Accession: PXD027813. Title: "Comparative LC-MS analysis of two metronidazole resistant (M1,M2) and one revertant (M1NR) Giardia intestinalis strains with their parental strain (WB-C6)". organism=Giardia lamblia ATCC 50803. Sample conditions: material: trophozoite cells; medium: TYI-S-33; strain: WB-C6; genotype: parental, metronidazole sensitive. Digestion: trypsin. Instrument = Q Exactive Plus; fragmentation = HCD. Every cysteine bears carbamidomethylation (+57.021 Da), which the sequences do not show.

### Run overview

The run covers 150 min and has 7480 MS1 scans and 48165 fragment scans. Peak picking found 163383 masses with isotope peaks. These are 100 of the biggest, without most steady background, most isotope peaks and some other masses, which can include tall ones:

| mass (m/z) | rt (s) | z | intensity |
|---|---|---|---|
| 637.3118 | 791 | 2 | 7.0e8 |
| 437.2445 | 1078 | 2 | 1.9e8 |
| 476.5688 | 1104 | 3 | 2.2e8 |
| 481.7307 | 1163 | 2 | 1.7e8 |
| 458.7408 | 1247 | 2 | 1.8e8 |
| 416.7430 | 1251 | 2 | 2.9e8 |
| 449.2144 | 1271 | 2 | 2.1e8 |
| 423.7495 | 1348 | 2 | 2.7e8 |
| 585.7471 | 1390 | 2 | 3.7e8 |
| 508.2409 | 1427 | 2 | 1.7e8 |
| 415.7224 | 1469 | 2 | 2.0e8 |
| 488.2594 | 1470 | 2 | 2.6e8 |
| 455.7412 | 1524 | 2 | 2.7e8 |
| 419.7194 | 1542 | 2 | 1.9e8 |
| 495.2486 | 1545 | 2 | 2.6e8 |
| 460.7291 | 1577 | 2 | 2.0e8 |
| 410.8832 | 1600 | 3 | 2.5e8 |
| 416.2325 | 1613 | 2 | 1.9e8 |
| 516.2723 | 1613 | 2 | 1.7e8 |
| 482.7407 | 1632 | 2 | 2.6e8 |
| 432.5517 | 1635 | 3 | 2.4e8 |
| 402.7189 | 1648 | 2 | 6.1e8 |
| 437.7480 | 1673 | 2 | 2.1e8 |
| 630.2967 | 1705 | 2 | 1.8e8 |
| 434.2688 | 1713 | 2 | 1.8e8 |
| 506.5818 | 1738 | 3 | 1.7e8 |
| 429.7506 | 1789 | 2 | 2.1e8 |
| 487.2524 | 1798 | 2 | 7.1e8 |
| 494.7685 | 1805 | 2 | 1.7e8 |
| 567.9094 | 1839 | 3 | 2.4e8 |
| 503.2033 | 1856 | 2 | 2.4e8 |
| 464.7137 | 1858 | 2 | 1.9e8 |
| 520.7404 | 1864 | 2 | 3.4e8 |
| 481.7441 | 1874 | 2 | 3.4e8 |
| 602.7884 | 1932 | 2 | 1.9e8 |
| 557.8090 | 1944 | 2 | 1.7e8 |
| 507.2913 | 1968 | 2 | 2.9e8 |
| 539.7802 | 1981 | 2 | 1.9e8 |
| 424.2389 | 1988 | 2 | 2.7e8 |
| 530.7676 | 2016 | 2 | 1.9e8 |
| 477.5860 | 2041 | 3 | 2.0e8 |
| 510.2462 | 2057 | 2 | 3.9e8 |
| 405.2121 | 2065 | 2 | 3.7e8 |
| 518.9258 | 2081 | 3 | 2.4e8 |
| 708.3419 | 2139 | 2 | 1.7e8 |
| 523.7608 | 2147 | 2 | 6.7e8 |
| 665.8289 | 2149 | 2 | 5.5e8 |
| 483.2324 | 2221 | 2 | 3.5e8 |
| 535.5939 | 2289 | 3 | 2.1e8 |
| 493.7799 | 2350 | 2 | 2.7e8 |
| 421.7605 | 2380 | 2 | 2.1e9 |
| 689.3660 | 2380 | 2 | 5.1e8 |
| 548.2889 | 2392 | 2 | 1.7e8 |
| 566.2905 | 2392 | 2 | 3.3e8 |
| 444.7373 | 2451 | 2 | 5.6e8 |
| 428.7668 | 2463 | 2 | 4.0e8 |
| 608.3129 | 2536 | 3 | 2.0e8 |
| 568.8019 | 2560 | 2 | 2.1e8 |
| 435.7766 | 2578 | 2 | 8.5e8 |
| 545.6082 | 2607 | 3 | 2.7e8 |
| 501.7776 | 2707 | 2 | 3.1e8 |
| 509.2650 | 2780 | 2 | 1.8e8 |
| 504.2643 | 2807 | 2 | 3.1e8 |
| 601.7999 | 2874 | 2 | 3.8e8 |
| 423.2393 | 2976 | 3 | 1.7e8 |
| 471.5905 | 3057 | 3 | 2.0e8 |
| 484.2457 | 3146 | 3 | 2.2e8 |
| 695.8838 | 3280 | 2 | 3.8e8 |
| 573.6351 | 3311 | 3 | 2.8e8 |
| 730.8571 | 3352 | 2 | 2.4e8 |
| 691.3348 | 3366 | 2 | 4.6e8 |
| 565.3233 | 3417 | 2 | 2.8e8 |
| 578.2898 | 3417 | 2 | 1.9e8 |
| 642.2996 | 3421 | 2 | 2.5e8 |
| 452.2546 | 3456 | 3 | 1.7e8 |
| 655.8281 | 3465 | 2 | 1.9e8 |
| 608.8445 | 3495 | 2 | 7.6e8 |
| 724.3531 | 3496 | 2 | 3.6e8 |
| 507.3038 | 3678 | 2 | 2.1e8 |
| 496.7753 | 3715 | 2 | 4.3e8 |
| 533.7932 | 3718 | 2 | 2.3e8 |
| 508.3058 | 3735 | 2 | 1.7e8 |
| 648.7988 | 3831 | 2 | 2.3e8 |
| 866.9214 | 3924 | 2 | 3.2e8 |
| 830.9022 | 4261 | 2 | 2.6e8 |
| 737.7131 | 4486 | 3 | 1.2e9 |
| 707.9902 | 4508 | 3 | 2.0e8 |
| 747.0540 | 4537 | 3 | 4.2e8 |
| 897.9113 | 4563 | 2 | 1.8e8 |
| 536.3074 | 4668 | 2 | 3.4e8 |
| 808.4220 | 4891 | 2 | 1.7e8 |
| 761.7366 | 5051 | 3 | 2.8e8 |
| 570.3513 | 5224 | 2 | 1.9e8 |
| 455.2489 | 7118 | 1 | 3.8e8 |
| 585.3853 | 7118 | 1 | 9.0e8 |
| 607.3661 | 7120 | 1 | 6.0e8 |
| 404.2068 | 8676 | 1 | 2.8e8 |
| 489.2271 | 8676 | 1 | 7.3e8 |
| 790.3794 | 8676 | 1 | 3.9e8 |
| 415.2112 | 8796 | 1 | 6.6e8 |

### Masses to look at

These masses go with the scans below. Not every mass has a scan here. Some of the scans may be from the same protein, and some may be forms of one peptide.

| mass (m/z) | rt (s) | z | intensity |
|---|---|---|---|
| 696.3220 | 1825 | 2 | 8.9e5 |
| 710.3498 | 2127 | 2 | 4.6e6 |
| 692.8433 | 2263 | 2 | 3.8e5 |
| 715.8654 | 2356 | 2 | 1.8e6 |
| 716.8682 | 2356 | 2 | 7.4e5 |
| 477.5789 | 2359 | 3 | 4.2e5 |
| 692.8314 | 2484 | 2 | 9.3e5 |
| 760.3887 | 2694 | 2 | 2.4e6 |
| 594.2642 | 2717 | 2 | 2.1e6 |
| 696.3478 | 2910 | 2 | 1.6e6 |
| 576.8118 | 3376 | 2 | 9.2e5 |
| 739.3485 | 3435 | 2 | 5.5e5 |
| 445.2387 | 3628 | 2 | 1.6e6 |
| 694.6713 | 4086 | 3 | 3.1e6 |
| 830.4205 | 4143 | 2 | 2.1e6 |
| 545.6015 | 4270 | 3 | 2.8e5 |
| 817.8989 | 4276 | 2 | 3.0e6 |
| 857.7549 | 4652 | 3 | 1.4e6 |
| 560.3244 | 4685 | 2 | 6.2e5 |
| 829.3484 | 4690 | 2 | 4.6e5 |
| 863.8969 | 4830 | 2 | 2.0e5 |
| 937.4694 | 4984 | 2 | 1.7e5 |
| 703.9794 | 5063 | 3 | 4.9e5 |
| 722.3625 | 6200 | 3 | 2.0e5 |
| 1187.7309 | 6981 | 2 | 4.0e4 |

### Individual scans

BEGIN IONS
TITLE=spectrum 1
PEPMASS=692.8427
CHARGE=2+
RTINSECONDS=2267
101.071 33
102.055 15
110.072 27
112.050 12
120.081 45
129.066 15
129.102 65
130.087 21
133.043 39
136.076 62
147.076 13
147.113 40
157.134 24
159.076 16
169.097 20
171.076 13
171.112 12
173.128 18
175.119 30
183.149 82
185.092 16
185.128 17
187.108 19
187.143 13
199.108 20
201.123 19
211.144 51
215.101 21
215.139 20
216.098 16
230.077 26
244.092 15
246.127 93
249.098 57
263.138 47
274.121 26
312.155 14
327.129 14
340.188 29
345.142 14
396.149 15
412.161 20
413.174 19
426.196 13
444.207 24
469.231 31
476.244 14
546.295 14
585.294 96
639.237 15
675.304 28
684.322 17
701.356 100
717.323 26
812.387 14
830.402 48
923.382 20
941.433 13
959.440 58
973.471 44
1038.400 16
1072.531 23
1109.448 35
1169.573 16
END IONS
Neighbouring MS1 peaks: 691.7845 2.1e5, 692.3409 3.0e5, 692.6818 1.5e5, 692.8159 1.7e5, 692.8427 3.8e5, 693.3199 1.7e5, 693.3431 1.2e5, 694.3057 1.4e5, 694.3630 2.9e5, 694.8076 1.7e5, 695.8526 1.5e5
Sequences that fit: {"VDPLEEPQANGSK at M+1": "high, 99%"}
Source protein: Uncharacterized protein (GL50803_0011105, A8B602)
Ion assignments: immonium Q at 101.071 | immonium E at 102.055 | y1-H2O at 129.102 | y1-NH3 at 130.087 | y1 at 147.113 | a2 at 187.108 | b2 at 215.101 | b3 at 312.155 | internal PLE at 340.188 | internal EPQA at 426.196 | internal PLEE at 469.231 | y5 at 476.244 | y11++ at 585.294 | y7-NH3 at 684.322 | y7 at 701.356 | y8-H2O at 812.387 | y8 at 830.402 | y9-H2O at 941.433 | y9 at 959.440 | y10 at 1072.531 | y11 at 1169.573

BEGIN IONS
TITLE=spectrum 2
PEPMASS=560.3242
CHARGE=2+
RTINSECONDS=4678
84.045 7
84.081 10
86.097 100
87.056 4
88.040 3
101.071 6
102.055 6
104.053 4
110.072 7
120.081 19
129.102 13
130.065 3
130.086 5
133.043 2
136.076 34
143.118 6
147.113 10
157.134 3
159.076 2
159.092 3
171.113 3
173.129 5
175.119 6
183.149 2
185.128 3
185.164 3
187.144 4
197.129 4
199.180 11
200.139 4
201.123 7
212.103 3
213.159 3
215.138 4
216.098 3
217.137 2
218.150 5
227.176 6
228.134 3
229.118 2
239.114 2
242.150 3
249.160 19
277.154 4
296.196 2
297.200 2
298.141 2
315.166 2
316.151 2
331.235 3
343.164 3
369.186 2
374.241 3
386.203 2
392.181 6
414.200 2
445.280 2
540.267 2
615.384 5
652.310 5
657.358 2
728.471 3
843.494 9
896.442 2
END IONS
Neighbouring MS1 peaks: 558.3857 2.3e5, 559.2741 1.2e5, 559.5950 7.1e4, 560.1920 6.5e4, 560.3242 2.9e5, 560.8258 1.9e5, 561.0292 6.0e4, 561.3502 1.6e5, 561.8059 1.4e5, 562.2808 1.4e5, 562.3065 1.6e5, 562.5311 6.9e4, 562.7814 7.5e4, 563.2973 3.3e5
Sequences that fit: {"YIDLLNGLAK": "high, 99%"}
Source protein: Uncharacterized protein (GL50803_0014994, A0A644FB52)
Ion assignments: immonium K-NH3 at 84.081 | immonium L/I at 86.097 | immonium N at 87.056 | immonium D at 88.040 | y1-H2O at 129.102 | y1-NH3 at 130.086 | immonium Y at 136.076 | internal GL-CO at 143.118 | y1 at 147.113 | internal LA-CO at 157.134 | internal GL at 171.113 | internal LA at 185.128 | internal LL-CO at 199.180 | y2-H2O at 200.139 | y2-NH3 at 201.123 | y2 at 218.150 | internal LL at 227.176 | internal LN at 228.134 | internal ID at 229.118 | internal GLA at 242.150 | a2 at 249.160 | b2 at 277.154 | y3 at 331.235 | b3 at 392.181 | y6 at 615.384 | y7 at 728.471 | y8 at 843.494

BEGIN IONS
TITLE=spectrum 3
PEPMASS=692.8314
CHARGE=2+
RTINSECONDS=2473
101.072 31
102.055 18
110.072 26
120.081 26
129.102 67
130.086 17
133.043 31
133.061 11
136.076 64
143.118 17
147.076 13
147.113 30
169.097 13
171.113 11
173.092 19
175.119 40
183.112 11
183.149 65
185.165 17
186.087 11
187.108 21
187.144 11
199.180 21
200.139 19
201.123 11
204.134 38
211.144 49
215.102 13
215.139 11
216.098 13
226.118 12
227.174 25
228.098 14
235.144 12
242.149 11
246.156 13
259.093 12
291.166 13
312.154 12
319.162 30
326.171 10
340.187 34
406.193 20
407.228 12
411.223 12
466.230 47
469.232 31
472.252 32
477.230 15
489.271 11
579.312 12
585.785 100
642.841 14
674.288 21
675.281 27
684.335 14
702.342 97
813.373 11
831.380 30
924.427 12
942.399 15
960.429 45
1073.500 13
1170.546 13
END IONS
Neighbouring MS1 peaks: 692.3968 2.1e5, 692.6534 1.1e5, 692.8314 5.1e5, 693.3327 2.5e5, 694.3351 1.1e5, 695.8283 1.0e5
Sequences that fit: {"VDPLEEPQAN[Deamidated]GSK": "high, 99%"}
Source protein: Uncharacterized protein (GL50803_0011105, A8B602)
Ion assignments: immonium Q at 101.072 | immonium E at 102.055 | y1-H2O at 129.102 | y1-NH3 at 130.086 | y1 at 147.113 | a2 at 187.108 | b2 at 215.102 | y3 at 291.166 | b3 at 312.154 | internal DPL at 326.171 | internal PLE at 340.187 | y4 at 406.193 | b4-H2O at 407.228 | internal PLEE at 469.232 | y5 at 477.230 | y11++ at 585.785 | y7-H2O at 684.335 | y7 at 702.342 | y8-H2O at 813.373 | y8 at 831.380 | y9 at 960.429 | y10 at 1073.500

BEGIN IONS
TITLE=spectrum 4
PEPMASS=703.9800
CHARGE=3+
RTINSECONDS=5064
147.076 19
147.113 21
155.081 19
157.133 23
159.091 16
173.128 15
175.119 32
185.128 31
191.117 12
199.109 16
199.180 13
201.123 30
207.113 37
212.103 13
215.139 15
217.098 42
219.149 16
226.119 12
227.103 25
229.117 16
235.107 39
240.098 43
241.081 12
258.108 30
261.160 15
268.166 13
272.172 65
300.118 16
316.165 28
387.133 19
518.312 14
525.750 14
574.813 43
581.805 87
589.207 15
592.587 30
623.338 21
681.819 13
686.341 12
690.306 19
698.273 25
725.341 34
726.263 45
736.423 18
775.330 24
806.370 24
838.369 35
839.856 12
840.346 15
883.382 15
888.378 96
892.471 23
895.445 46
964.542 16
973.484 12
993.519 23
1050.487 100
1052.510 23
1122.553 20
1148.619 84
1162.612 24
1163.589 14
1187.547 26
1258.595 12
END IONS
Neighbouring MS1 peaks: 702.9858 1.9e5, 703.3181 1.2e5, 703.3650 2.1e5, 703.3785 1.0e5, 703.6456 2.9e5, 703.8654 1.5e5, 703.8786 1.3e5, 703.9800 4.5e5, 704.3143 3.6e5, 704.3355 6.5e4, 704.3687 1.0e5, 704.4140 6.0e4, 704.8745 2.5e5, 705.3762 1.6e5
Sequences that fit: {"FSVPECMAHPFFEEEPR at M+1": "high, 99%"}
Source protein: Kinase, CMGC CLK (GL50803_0092741, A8BBY0)
Ion assignments: y1 at 175.119 | a2 at 207.113 | b2-H2O at 217.098 | b2 at 235.107 | y2 at 272.172 | b3-H2O at 316.165 | internal PEC at 387.133 | y8++ at 525.750 | internal PECMA at 589.207 | y14+++ at 592.587 | y12++ at 775.330 | y6 at 806.370 | y13++ at 839.856 | y14++ at 888.378 | y8 at 1050.487 | y9 at 1187.547 | y10 at 1258.595

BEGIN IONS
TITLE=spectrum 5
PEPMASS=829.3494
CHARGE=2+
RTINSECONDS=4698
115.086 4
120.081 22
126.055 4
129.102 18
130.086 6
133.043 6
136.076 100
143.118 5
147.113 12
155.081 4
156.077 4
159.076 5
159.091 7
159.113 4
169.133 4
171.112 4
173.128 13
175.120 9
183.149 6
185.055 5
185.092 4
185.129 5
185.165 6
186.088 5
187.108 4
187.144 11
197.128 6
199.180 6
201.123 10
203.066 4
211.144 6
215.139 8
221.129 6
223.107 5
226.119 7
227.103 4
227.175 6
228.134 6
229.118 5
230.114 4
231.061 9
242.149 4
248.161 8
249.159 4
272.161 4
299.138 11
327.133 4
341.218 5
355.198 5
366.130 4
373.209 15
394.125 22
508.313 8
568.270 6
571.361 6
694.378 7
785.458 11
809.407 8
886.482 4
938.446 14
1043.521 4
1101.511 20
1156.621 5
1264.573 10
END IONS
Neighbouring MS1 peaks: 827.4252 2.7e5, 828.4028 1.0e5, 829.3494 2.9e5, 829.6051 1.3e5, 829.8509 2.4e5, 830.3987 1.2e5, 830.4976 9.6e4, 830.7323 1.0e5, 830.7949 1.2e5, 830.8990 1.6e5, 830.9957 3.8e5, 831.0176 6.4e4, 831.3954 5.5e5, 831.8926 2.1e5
Sequences that fit: {"DDYYYEDGEFLTK": "high, 99%"}
Source protein: Uncharacterized protein (GL50803_0014390, A0A644FBG1)
Ion assignments: immonium F at 120.081 | y1-H2O at 129.102 | y1-NH3 at 130.086 | immonium Y at 136.076 | y1 at 147.113 | internal LT-CO at 187.144 | internal LT-H2O at 197.128 | a2 at 203.066 | internal LT at 215.139 | b2 at 231.061 | y2 at 248.161 | internal YY-CO at 299.138 | internal YY at 327.133 | a3 at 366.130 | b3 at 394.125 | y4 at 508.313 | y6 at 694.378 | y7 at 809.407 | y8 at 938.446 | y9 at 1101.511 | y10 at 1264.573

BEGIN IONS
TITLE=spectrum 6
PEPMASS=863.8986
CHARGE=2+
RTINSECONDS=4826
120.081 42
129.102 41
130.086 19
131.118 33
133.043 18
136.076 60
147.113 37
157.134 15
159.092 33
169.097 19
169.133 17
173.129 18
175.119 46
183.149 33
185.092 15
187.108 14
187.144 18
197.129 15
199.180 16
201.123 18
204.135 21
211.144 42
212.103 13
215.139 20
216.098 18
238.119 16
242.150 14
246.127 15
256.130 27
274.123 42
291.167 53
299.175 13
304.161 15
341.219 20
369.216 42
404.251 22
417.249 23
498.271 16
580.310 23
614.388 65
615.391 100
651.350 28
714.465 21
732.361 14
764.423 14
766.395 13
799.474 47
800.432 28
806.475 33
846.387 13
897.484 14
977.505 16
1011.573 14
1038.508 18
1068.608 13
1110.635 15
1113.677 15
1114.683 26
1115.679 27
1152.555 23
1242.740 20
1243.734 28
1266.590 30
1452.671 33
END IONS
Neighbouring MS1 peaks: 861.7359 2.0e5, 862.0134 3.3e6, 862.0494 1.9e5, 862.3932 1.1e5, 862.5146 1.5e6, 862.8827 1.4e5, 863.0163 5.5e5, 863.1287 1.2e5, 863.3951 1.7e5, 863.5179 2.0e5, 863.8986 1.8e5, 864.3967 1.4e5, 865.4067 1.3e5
Sequences that fit: {"LCWNNCNLAYLER at M+1": "high, 99%"}
Source protein: Kinase, CMGC CLK (GL50803_0092741, A8BBY0)
Ion assignments: immonium C(cam) at 133.043 | immonium Y at 136.076 | immonium W at 159.092 | y1 at 175.119 | a2 at 246.127 | b2 at 274.123 | y2 at 304.161 | y3 at 417.249 | y4 at 580.310 | y5 at 651.350 | y6 at 764.423 | y8 at 1038.508 | y9 at 1152.555 | y10 at 1266.590 | y11 at 1452.671

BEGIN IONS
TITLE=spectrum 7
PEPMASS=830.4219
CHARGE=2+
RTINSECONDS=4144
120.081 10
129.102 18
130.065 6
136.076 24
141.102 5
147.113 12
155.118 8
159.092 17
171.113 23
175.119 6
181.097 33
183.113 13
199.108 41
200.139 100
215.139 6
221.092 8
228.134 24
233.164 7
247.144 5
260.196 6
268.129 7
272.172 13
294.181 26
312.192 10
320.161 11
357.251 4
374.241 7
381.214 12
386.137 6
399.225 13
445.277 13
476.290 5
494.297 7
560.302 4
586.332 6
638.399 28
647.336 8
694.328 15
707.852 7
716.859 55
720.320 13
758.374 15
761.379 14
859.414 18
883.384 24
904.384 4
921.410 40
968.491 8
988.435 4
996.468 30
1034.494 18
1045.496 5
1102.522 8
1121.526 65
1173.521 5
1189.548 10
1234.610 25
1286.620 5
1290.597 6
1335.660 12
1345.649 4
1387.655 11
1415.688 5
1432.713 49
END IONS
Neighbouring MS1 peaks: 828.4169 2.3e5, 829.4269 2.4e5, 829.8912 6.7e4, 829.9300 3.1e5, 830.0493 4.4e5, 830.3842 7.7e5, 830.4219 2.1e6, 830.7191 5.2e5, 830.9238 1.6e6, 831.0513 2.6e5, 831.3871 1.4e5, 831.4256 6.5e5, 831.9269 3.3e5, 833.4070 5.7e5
Sequences that fit: {"ELYAQIQDVNVPDR": "low, 60%"}
Source protein: Uncharacterized protein (GL50803_004624, A8B3K8), if the peptide is right
Ion assignments: immonium Y at 136.076 | y1 at 175.119 | a2 at 215.139

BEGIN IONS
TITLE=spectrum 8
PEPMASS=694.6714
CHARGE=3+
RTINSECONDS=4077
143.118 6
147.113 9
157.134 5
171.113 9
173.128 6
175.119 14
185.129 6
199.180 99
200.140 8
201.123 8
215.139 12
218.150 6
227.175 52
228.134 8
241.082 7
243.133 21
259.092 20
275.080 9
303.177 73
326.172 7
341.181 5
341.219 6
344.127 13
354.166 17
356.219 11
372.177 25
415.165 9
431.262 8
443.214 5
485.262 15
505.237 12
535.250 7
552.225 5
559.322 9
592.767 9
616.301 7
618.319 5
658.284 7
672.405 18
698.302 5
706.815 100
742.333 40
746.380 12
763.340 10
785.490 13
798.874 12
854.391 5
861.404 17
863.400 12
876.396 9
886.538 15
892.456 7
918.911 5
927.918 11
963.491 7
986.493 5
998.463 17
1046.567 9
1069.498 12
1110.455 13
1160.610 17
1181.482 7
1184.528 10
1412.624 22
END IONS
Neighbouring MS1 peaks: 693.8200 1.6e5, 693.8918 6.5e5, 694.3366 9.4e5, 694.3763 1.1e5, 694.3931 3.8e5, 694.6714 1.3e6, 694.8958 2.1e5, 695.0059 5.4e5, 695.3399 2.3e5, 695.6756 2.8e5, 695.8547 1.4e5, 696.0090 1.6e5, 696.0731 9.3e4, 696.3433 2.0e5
Sequences that fit: {"LLEELAPMDAHDQISDQR at M+1": "high, 99%"}
Source protein: Uncharacterized protein (GL50803_0011105, A8B602)
Ion assignments: internal LA-CO at 157.134 | internal IS-CO at 173.128 | y1 at 175.119 | internal LA at 185.129 | a2 at 199.180 | internal IS at 201.123 | internal LE-CO at 215.139 | b2 at 227.175 | internal EE-H2O at 241.082 | internal LE at 243.133 | internal EE at 259.092 | y2 at 303.177 | internal PMD at 344.127 | internal LEE-H2O at 354.166 | b3 at 356.219 | internal LEE at 372.177 | internal APMD at 415.165 | internal EELA at 443.214 | b4 at 485.262 | y4 at 505.237 | y9++ at 535.250 | internal PMDAH at 552.225 | y10++ at 592.767 | y5 at 618.319 | y11++ at 658.284 | y12-NH3++ at 698.302 | y12++ at 706.815 | y13++ at 742.333 | y6 at 746.380 | y14++ at 798.874 | y15-H2O++ at 854.391 | y7 at 861.404 | y15++ at 863.400 | y16-H2O++ at 918.911 | y16++ at 927.918 | y8 at 998.463 | y9 at 1069.498 | y10 at 1184.528 | y12 at 1412.624

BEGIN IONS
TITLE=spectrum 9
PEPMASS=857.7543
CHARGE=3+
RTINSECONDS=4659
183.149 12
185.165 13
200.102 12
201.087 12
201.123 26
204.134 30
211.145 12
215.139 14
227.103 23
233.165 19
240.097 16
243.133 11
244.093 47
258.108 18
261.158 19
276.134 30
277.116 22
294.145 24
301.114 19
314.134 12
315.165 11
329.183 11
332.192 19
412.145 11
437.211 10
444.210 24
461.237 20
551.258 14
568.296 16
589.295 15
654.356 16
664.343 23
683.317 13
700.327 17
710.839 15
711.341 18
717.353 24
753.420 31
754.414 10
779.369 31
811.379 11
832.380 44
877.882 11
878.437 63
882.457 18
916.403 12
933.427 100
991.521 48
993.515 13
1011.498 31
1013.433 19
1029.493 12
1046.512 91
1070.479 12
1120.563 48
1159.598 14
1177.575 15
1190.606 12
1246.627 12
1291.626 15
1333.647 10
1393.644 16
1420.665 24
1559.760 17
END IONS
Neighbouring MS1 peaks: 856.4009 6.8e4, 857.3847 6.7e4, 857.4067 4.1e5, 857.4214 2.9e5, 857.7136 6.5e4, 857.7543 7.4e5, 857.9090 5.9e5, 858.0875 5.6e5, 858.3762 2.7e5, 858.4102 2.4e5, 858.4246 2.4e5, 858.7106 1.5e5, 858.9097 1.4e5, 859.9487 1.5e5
Sequences that fit: {"SIQDPIVEEPESSILTDQQEQGK at M+1": "high, 99%"}
Source protein: Uncharacterized protein (GL50803_0011105, A8B602)
Ion assignments: internal PI-CO at 183.149 | b2 at 201.123 | y2 at 204.134 | internal PI at 211.145 | internal LT at 215.139 | internal EP at 227.103 | internal QE-H2O at 240.097 | internal QD at 244.093 | internal QE at 258.108 | internal PES at 314.134 | y3-NH3 at 315.165 | b3 at 329.183 | y3 at 332.192 | b4 at 444.210 | y4 at 461.237 | internal PIVEE at 568.296 | y5 at 589.295 | y6-NH3 at 700.327 | y6 at 717.353 | b7 at 753.420 | y7 at 832.380 | b8 at 882.457 | y8-NH3 at 916.403 | y8 at 933.427 | b9 at 1011.498 | y9-NH3 at 1029.493 | y9 at 1046.512 | y10 at 1159.598 | y11 at 1246.627 | y12 at 1333.647 | b13-H2O at 1393.644 | y14 at 1559.760

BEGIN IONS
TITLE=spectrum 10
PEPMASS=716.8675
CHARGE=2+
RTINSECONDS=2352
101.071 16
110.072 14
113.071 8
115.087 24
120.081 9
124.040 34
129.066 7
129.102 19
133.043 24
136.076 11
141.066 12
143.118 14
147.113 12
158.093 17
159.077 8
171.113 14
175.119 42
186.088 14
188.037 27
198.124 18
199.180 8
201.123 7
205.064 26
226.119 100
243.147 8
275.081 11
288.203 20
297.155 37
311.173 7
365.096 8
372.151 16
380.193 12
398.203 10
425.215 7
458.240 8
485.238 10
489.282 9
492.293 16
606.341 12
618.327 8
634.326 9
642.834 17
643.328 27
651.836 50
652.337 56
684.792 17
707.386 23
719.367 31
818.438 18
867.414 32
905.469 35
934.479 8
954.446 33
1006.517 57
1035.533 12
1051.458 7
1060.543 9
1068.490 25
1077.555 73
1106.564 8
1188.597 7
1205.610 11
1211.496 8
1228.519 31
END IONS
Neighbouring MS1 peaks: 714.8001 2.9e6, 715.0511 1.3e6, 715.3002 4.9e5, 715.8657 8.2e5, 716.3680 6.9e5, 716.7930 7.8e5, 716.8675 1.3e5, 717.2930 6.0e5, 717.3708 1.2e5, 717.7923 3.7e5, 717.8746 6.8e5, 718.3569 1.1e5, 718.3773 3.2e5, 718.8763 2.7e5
Sequences that fit: {"GAPQATSVTENSLR at M+2": "high, 99%"}
Source protein: Uncharacterized protein (GL50803_0011105, A8B602)
Ion assignments: a2 at 101.071 | b2 at 129.066 | y1-NH3 at 158.093 | y1 at 175.119 | a3 at 198.124 | internal VT at 201.123 | b3 at 226.119 | y2 at 288.203 | internal APQ at 297.155 | internal PQAT at 398.203 | b5 at 425.215 | internal PQATS at 485.238 | y4 at 489.282 | y5 at 618.327 | y12-H2O++ at 642.834 | y12-NH3++ at 643.328 | y12++ at 651.836 | y12++ 13C at 652.337 | y6 at 719.367 | y7 at 818.438 | y8 at 905.469 | y9 at 1006.517 | y10 at 1077.555 | y11-NH3 at 1188.597 | y11 at 1205.610

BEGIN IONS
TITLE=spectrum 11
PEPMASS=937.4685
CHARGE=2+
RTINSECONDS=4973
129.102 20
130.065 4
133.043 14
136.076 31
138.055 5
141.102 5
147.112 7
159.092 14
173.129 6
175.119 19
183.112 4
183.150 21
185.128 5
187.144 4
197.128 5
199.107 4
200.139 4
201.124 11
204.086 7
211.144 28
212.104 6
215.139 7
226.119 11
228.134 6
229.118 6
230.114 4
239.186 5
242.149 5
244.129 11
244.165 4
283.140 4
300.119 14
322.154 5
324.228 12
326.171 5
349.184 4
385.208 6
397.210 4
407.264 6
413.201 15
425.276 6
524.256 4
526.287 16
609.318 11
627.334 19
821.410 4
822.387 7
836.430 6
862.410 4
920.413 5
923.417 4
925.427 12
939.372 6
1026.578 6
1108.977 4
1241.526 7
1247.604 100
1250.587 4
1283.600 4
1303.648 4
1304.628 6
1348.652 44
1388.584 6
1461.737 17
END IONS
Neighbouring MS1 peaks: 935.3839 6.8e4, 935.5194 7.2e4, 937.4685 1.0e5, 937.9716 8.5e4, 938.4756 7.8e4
Sequences that fit: {"SDPLLTPSQIACLESSR": "high, 99%"}
Source protein: Uncharacterized protein (GL50803_0014390, A0A644FBG1)
Ion assignments: immonium C(cam) at 133.043 | y1 at 175.119 | internal PL-CO at 183.150 | internal IA at 185.128 | internal LT-CO at 187.144 | internal LT-H2O at 197.128 | internal TP at 199.107 | internal PL at 211.144 | internal LT at 215.139 | internal QI at 242.149 | b3 at 300.119 | internal PLL at 324.228 | internal DPL at 326.171 | y3 at 349.184 | a4 at 385.208 | b4 at 413.201 | internal PLLT at 425.276 | b5 at 526.287 | b6-H2O at 609.318 | b6 at 627.334 | y11 at 1247.604 | y12 at 1348.652 | y13 at 1461.737

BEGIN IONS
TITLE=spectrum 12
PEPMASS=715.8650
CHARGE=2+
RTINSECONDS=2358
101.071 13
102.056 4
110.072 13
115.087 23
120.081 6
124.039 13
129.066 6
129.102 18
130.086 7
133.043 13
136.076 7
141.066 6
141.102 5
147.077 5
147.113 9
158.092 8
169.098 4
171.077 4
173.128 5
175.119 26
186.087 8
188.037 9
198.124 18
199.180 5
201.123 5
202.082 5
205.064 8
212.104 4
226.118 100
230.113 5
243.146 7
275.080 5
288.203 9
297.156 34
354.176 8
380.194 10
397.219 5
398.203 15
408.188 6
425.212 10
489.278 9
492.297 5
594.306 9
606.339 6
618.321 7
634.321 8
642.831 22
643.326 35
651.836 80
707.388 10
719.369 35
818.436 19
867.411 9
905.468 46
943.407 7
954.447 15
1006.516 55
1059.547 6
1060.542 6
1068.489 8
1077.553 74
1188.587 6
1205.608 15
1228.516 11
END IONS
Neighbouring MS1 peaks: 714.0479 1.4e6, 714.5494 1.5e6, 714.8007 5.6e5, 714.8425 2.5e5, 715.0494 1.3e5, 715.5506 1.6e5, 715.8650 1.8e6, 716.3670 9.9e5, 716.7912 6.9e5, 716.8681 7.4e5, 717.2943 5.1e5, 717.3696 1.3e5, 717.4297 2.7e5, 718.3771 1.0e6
Sequences that fit: {"GAPQATSVTENSLR": "high, 99%"}
Source protein: Uncharacterized protein (GL50803_0011105, A8B602)
Ion assignments: a2 at 101.071 | immonium E at 102.056 | b2 at 129.066 | internal AP-CO at 141.102 | y1-NH3 at 158.092 | internal AP at 169.098 | internal VT-CO at 173.128 | y1 at 175.119 | a3 at 198.124 | internal VT at 201.123 | internal NS at 202.082 | b3 at 226.118 | y2 at 288.203 | internal APQ at 297.156 | b4 at 354.176 | a5 at 397.219 | internal PQAT at 398.203 | b5-NH3 at 408.188 | b5 at 425.212 | y4 at 489.278 | y11-H2O++ at 594.306 | y5 at 618.321 | y12-H2O++ at 642.831 | y12-NH3++ at 643.326 | y12++ at 651.836 | y6 at 719.369 | y7 at 818.436 | y8 at 905.468 | y9 at 1006.516 | y10-H2O at 1059.547 | y10-H2O 13C at 1060.542 | y10 at 1077.553 | y11-NH3 at 1188.587 | y11 at 1205.608

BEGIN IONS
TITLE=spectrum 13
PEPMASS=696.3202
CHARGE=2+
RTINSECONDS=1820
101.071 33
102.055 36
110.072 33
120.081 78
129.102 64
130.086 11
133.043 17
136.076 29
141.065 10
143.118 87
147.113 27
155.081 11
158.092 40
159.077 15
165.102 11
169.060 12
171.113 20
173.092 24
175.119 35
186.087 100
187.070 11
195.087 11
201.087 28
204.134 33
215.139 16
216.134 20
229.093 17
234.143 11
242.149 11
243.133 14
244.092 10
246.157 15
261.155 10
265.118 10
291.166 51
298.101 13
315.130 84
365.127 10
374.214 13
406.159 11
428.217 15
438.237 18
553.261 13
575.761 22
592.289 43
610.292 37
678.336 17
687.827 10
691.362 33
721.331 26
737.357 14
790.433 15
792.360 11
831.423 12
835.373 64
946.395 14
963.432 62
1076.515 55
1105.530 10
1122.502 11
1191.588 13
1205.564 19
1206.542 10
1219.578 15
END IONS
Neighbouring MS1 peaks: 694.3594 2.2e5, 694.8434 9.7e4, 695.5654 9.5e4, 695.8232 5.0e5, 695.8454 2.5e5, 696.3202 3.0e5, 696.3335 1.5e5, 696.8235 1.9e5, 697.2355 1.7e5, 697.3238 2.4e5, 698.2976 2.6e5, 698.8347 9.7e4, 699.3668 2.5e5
Sequences that fit: {"NAELQNESMQAR at M+1": "fairly high, 90%"}
Source protein: Uncharacterized protein (GL50803_0011105, A8B602)
Ion assignments: immonium Q at 101.071 | immonium E at 102.055 | a2 at 158.092 | b2-NH3 at 169.060 | y1 at 175.119 | b2 at 186.087 | y2 at 246.157 | b3-NH3 at 298.101 | b3 at 315.130 | y3 at 374.214 | b4 at 428.217 | y5 at 592.289 | y6 at 721.331 | y7 at 835.373 | y8 at 963.432 | y9 at 1076.515 | y10 at 1205.564

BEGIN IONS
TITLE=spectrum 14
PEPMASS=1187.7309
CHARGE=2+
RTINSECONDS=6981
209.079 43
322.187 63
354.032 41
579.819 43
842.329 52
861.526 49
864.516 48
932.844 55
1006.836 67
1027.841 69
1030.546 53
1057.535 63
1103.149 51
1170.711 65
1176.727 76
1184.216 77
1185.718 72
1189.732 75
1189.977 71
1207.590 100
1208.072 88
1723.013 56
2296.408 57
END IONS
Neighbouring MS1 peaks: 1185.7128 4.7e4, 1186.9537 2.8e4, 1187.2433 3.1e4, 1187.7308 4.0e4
Sequences that fit: unidentified

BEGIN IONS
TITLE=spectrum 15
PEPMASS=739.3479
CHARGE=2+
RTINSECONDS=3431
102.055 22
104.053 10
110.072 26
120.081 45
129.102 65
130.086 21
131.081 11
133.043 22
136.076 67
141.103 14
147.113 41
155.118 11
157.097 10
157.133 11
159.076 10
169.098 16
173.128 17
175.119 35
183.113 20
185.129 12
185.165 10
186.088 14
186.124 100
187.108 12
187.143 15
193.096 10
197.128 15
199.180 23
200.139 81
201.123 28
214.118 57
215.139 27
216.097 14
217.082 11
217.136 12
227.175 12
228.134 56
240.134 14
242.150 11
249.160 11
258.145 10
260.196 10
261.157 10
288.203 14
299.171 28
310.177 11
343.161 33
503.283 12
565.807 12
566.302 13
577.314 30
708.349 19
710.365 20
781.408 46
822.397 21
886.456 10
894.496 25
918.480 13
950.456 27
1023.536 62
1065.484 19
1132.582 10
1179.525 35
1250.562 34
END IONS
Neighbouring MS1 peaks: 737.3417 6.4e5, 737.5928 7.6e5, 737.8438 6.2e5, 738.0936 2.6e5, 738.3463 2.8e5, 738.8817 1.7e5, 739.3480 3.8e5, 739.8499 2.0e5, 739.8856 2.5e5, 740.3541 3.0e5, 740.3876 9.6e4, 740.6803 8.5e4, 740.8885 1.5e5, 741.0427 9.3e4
Sequences that fit: {"NLANDQNMGTLMR": "high, 99%"}
Source protein: Kinase, CMGC CLK (GL50803_0092741, A8BBY0)
Ion assignments: immonium M at 104.053 | y1 at 175.119 | a2 at 200.139 | b2 at 228.134 | b3 at 299.171 | y5 at 577.314 | y6 at 708.349 | y7 at 822.397 | y8 at 950.456 | y9 at 1065.484 | y10 at 1179.525 | y11 at 1250.562

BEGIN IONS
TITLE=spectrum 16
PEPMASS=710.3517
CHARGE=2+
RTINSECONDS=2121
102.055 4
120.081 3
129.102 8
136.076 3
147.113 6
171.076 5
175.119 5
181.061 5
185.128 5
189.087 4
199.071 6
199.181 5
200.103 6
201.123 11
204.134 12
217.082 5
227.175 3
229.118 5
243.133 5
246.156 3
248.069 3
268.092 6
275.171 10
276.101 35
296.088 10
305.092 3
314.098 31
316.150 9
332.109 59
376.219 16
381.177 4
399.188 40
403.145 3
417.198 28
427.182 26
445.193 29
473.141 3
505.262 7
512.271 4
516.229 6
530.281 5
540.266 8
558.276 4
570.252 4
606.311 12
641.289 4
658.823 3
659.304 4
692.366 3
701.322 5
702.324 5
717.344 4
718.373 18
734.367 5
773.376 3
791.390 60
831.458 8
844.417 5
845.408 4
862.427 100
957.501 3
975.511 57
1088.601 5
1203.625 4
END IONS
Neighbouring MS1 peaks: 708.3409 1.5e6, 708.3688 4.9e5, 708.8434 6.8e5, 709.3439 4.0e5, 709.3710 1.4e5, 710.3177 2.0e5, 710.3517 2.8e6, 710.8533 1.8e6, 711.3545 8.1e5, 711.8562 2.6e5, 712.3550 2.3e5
Sequences that fit: {"ESDIIAGQTETAGK": "high, 99%"}
Source protein: Uncharacterized protein (GL50803_0011105, A8B602)
Ion assignments: a1 at 102.055 | y1-H2O at 129.102 | y1 at 147.113 | internal IA at 185.128 | a2 at 189.087 | b2-H2O at 199.071 | internal II-CO at 199.181 | internal DI-CO at 201.123 | y2 at 204.134 | b2 at 217.082 | internal II at 227.175 | internal DI at 229.118 | y3 at 275.171 | b3-H2O at 314.098 | internal SDI at 316.150 | b3 at 332.109 | y4 at 376.219 | a4 at 417.198 | b4-H2O at 427.182 | b4 at 445.193 | y5 at 505.262 | a5 at 530.281 | b5-H2O at 540.266 | b5 at 558.276 | y6 at 606.311 | y7-NH3 at 717.344 | y7 at 734.367 | y8-H2O at 773.376 | y8 at 791.390 | y9-H2O at 844.417 | y9-NH3 at 845.408 | y9 at 862.427 | y10-H2O at 957.501 | y10 at 975.511 | y11 at 1088.601 | y12 at 1203.625
Probable second peptide in the scan: SCGANVIPSSTGAAK (2+, m/z 710.35): b2 at 248.069 | b3 at 305.092 | b7 at 702.324 | y8 at 718.373 | y9 at 831.458

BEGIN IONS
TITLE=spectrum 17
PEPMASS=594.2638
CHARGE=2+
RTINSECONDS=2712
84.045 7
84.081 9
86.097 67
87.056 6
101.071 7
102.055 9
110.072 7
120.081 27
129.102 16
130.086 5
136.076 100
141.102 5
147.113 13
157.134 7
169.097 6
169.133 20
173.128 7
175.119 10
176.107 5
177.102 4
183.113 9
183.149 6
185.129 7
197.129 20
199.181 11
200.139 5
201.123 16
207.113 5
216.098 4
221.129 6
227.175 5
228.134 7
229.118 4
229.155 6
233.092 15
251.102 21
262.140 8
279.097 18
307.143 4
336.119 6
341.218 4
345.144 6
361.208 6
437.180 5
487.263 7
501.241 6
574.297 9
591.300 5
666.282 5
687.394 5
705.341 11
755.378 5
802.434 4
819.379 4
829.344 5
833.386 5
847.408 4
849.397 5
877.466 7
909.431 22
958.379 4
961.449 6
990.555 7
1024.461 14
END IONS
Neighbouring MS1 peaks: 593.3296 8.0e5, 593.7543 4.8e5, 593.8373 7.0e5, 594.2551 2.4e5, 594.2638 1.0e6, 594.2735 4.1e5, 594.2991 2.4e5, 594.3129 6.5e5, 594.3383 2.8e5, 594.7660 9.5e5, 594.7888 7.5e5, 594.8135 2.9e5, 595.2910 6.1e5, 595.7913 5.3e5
Sequences that fit: {"YDGFNTEVDK": "high, 99%"}
Source protein: Uncharacterized protein (GL50803_004624, A8B3K8)
Ion assignments: immonium E-H2O at 84.045 | immonium K-NH3 at 84.081 | immonium N at 87.056 | immonium E at 102.055 | immonium F at 120.081 | y1-H2O at 129.102 | y1-NH3 at 130.086 | immonium Y at 136.076 | y1 at 147.113 | a2 at 251.102 | y2 at 262.140 | b2 at 279.097 | b3 at 336.119 | y3 at 361.208 | y5 at 591.300 | y6 at 705.341 | y8 at 909.431 | y9 at 1024.461

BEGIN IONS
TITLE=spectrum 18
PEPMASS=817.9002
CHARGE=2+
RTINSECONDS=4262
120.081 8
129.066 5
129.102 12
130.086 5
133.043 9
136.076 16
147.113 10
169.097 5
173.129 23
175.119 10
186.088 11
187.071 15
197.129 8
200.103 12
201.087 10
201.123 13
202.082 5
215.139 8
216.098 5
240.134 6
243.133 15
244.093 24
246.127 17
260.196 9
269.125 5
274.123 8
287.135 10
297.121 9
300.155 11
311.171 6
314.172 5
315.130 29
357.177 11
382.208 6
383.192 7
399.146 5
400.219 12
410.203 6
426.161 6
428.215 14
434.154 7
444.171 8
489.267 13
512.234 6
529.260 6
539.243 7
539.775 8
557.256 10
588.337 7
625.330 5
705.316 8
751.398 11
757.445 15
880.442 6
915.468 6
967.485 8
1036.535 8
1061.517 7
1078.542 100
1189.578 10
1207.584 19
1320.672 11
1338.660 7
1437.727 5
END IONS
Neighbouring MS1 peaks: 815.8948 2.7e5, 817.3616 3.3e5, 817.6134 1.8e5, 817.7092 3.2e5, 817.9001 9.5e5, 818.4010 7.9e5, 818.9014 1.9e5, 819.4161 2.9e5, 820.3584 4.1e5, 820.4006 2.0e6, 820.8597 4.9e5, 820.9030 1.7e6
Sequences that fit: {"AGGELEPTEYVNDLK": "high, 99%"}
Source protein: Uncharacterized protein (GL50803_0011105, A8B602)
Ion assignments: b2 at 129.066 | y1-H2O at 129.102 | y1-NH3 at 130.086 | immonium Y at 136.076 | y1 at 147.113 | b3 at 186.088 | internal GE at 187.071 | internal EL-CO at 215.139 | internal EL at 243.133 | internal GGE at 244.093 | y2 at 260.196 | a4 at 287.135 | b4-H2O at 297.121 | internal GEL at 300.155 | b4 at 315.130 | internal GGEL at 357.177 | a5 at 400.219 | b5-H2O at 410.203 | b5 at 428.215 | y4 at 489.267 | a6 at 529.260 | b6-H2O at 539.243 | y9++ at 539.775 | b6 at 557.256 | y5 at 588.337 | y6 at 751.398 | y7 at 880.442 | y9-NH3 at 1061.517 | y9 at 1078.542 | y10-H2O at 1189.578 | y10 at 1207.584 | y11 at 1320.672

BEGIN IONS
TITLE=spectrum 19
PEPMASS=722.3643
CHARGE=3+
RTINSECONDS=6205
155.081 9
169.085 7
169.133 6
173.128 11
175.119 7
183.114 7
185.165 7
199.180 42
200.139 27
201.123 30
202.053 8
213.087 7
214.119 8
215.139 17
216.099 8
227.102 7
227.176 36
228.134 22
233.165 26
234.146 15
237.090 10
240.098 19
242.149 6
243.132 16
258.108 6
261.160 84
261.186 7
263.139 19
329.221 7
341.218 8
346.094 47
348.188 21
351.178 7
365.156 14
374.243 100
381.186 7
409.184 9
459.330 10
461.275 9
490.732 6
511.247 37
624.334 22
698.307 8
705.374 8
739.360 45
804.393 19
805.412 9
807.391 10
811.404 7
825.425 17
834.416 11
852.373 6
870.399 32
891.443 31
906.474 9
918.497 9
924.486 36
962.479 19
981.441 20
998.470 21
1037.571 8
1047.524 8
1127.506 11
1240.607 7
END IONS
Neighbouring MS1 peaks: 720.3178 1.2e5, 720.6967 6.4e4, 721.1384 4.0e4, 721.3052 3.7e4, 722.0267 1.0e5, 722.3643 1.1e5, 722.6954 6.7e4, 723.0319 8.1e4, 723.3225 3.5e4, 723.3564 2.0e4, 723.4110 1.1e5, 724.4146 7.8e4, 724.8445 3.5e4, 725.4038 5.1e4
Sequences that fit: {"LLGPMPDTVIEQMDIYNSK at M+1": "high, 99%"}
Source protein: Kinase, CMGC CLK (GL50803_0092741, A8BBY0)
Ion assignments: a2 at 199.180 | b2 at 227.176 | y2 at 234.146 | y3 at 348.188 | y8-H2O++ at 490.732 | y4 at 511.247 | y5 at 624.334 | y6 at 739.360 | b8 at 825.425 | y7 at 870.399 | b9-H2O at 906.474 | b9 at 924.486 | y8-NH3 at 981.441 | y8 at 998.470 | b10 at 1037.571 | y9 at 1127.506 | y10 at 1240.607

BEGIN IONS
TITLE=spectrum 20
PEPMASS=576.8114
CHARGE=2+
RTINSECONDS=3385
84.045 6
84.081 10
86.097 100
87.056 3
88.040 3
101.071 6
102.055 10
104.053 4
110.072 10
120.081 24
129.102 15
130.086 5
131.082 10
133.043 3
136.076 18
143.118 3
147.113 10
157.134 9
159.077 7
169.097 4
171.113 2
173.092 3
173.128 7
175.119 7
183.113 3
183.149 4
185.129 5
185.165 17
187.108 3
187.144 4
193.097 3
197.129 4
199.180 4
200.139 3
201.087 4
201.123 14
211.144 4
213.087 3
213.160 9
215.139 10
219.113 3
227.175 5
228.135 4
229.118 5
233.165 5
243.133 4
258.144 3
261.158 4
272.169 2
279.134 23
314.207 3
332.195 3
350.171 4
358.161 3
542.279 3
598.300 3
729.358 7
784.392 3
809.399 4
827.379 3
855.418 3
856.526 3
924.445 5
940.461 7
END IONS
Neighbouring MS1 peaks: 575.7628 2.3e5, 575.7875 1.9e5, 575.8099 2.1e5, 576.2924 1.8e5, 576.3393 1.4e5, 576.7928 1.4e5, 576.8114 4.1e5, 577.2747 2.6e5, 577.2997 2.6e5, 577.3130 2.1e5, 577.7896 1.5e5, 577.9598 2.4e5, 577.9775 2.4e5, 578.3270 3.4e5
Sequences that fit: {"IVIDYSSVEK": "fairly high, 90%"}
Source protein: Uncharacterized protein (GL50803_0014390, A0A644FBG1)
Ion assignments: immonium E-H2O at 84.045 | immonium K-NH3 at 84.081 | immonium L/I at 86.097 | immonium D at 88.040 | immonium E at 102.055 | y1-H2O at 129.102 | y1-NH3 at 130.086 | immonium Y at 136.076 | y1 at 147.113 | a2 at 185.165 | b2 at 213.160 | y2-H2O at 258.144 | y7 at 827.379 | y8 at 940.461

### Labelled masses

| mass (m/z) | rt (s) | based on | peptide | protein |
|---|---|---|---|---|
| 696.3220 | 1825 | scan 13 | NAELQNESMQAR at M+1 | Uncharacterized protein (A8B602) |
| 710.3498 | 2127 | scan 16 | ESDIIAGQTETAGK | Uncharacterized protein (A8B602) |
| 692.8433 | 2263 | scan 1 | VDPLEEPQANGSK at M+1 | Uncharacterized protein (A8B602) |
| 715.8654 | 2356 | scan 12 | GAPQATSVTENSLR | Uncharacterized protein (A8B602) |
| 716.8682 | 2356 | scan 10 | GAPQATSVTENSLR at M+2 | Uncharacterized protein (A8B602) |
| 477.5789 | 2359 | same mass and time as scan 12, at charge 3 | GAPQATSVTENSLR | Uncharacterized protein (A8B602) |
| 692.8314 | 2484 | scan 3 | VDPLEEPQAN[Deamidated]GSK | Uncharacterized protein (A8B602) |
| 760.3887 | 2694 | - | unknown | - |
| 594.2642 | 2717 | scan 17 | YDGFNTEVDK | Uncharacterized protein (A8B3K8) |
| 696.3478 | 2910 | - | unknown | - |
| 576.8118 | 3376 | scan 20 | IVIDYSSVEK | Uncharacterized protein (A0A644FBG1) |
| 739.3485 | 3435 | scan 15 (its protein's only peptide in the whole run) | NLANDQNMGTLMR | Kinase, CMGC CLK (A8BBY0) (rests on one peptide) |
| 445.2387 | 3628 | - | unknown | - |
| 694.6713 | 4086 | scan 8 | LLEELAPMDAHDQISDQR at M+1 | Uncharacterized protein (A8B602) |
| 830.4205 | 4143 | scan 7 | ELYAQIQDVNVPDR (uncertain) | Uncharacterized protein (A8B3K8), if the peptide is right |
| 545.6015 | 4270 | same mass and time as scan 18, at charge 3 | AGGELEPTEYVNDLK | Uncharacterized protein (A8B602) |
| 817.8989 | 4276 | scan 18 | AGGELEPTEYVNDLK | Uncharacterized protein (A8B602) |
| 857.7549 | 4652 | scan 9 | SIQDPIVEEPESSILTDQQEQGK at M+1 | Uncharacterized protein (A8B602) |
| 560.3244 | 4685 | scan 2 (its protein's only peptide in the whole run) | YIDLLNGLAK | Uncharacterized protein (A0A644FB52) (rests on one peptide) |
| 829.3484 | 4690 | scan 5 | DDYYYEDGEFLTK | Uncharacterized protein (A0A644FBG1) |
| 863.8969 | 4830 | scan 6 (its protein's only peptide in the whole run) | LCWNNCNLAYLER at M+1 | Kinase, CMGC CLK (A8BBY0) (rests on one peptide) |
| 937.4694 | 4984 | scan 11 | SDPLLTPSQIACLESSR | Uncharacterized protein (A0A644FBG1) |
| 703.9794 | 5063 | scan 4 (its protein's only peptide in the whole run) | FSVPECMAHPFFEEEPR at M+1 | Kinase, CMGC CLK (A8BBY0) (rests on one peptide) |
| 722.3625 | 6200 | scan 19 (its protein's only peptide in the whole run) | LLGPMPDTVIEQMDIYNSK at M+1 | Kinase, CMGC CLK (A8BBY0) (rests on one peptide) |
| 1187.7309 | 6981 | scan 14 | unknown | - |

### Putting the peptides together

- Scans 1, 3, 8, 9, 10, 12, 13, 16 and 18: 7 peptides of Uncharacterized protein (GL50803_0011105, A8B602). These scans cover residues 40-52, 65-82, 123-160, 181-192 and 408-435 of its 588 residues.
- Scans 4, 6, 15 and 19: 4 peptides of Kinase, CMGC CLK (GL50803_0092741, A8BBY0). These scans cover residues 122-134, 297-315, 378-394 and 405-417 of its 444 residues.
- Scans 5, 11 and 20: 3 peptides of Uncharacterized protein (GL50803_0014390, A0A644FBG1). These scans cover residues 195-211, 401-413 and 1168-1177 of its 1498 residues.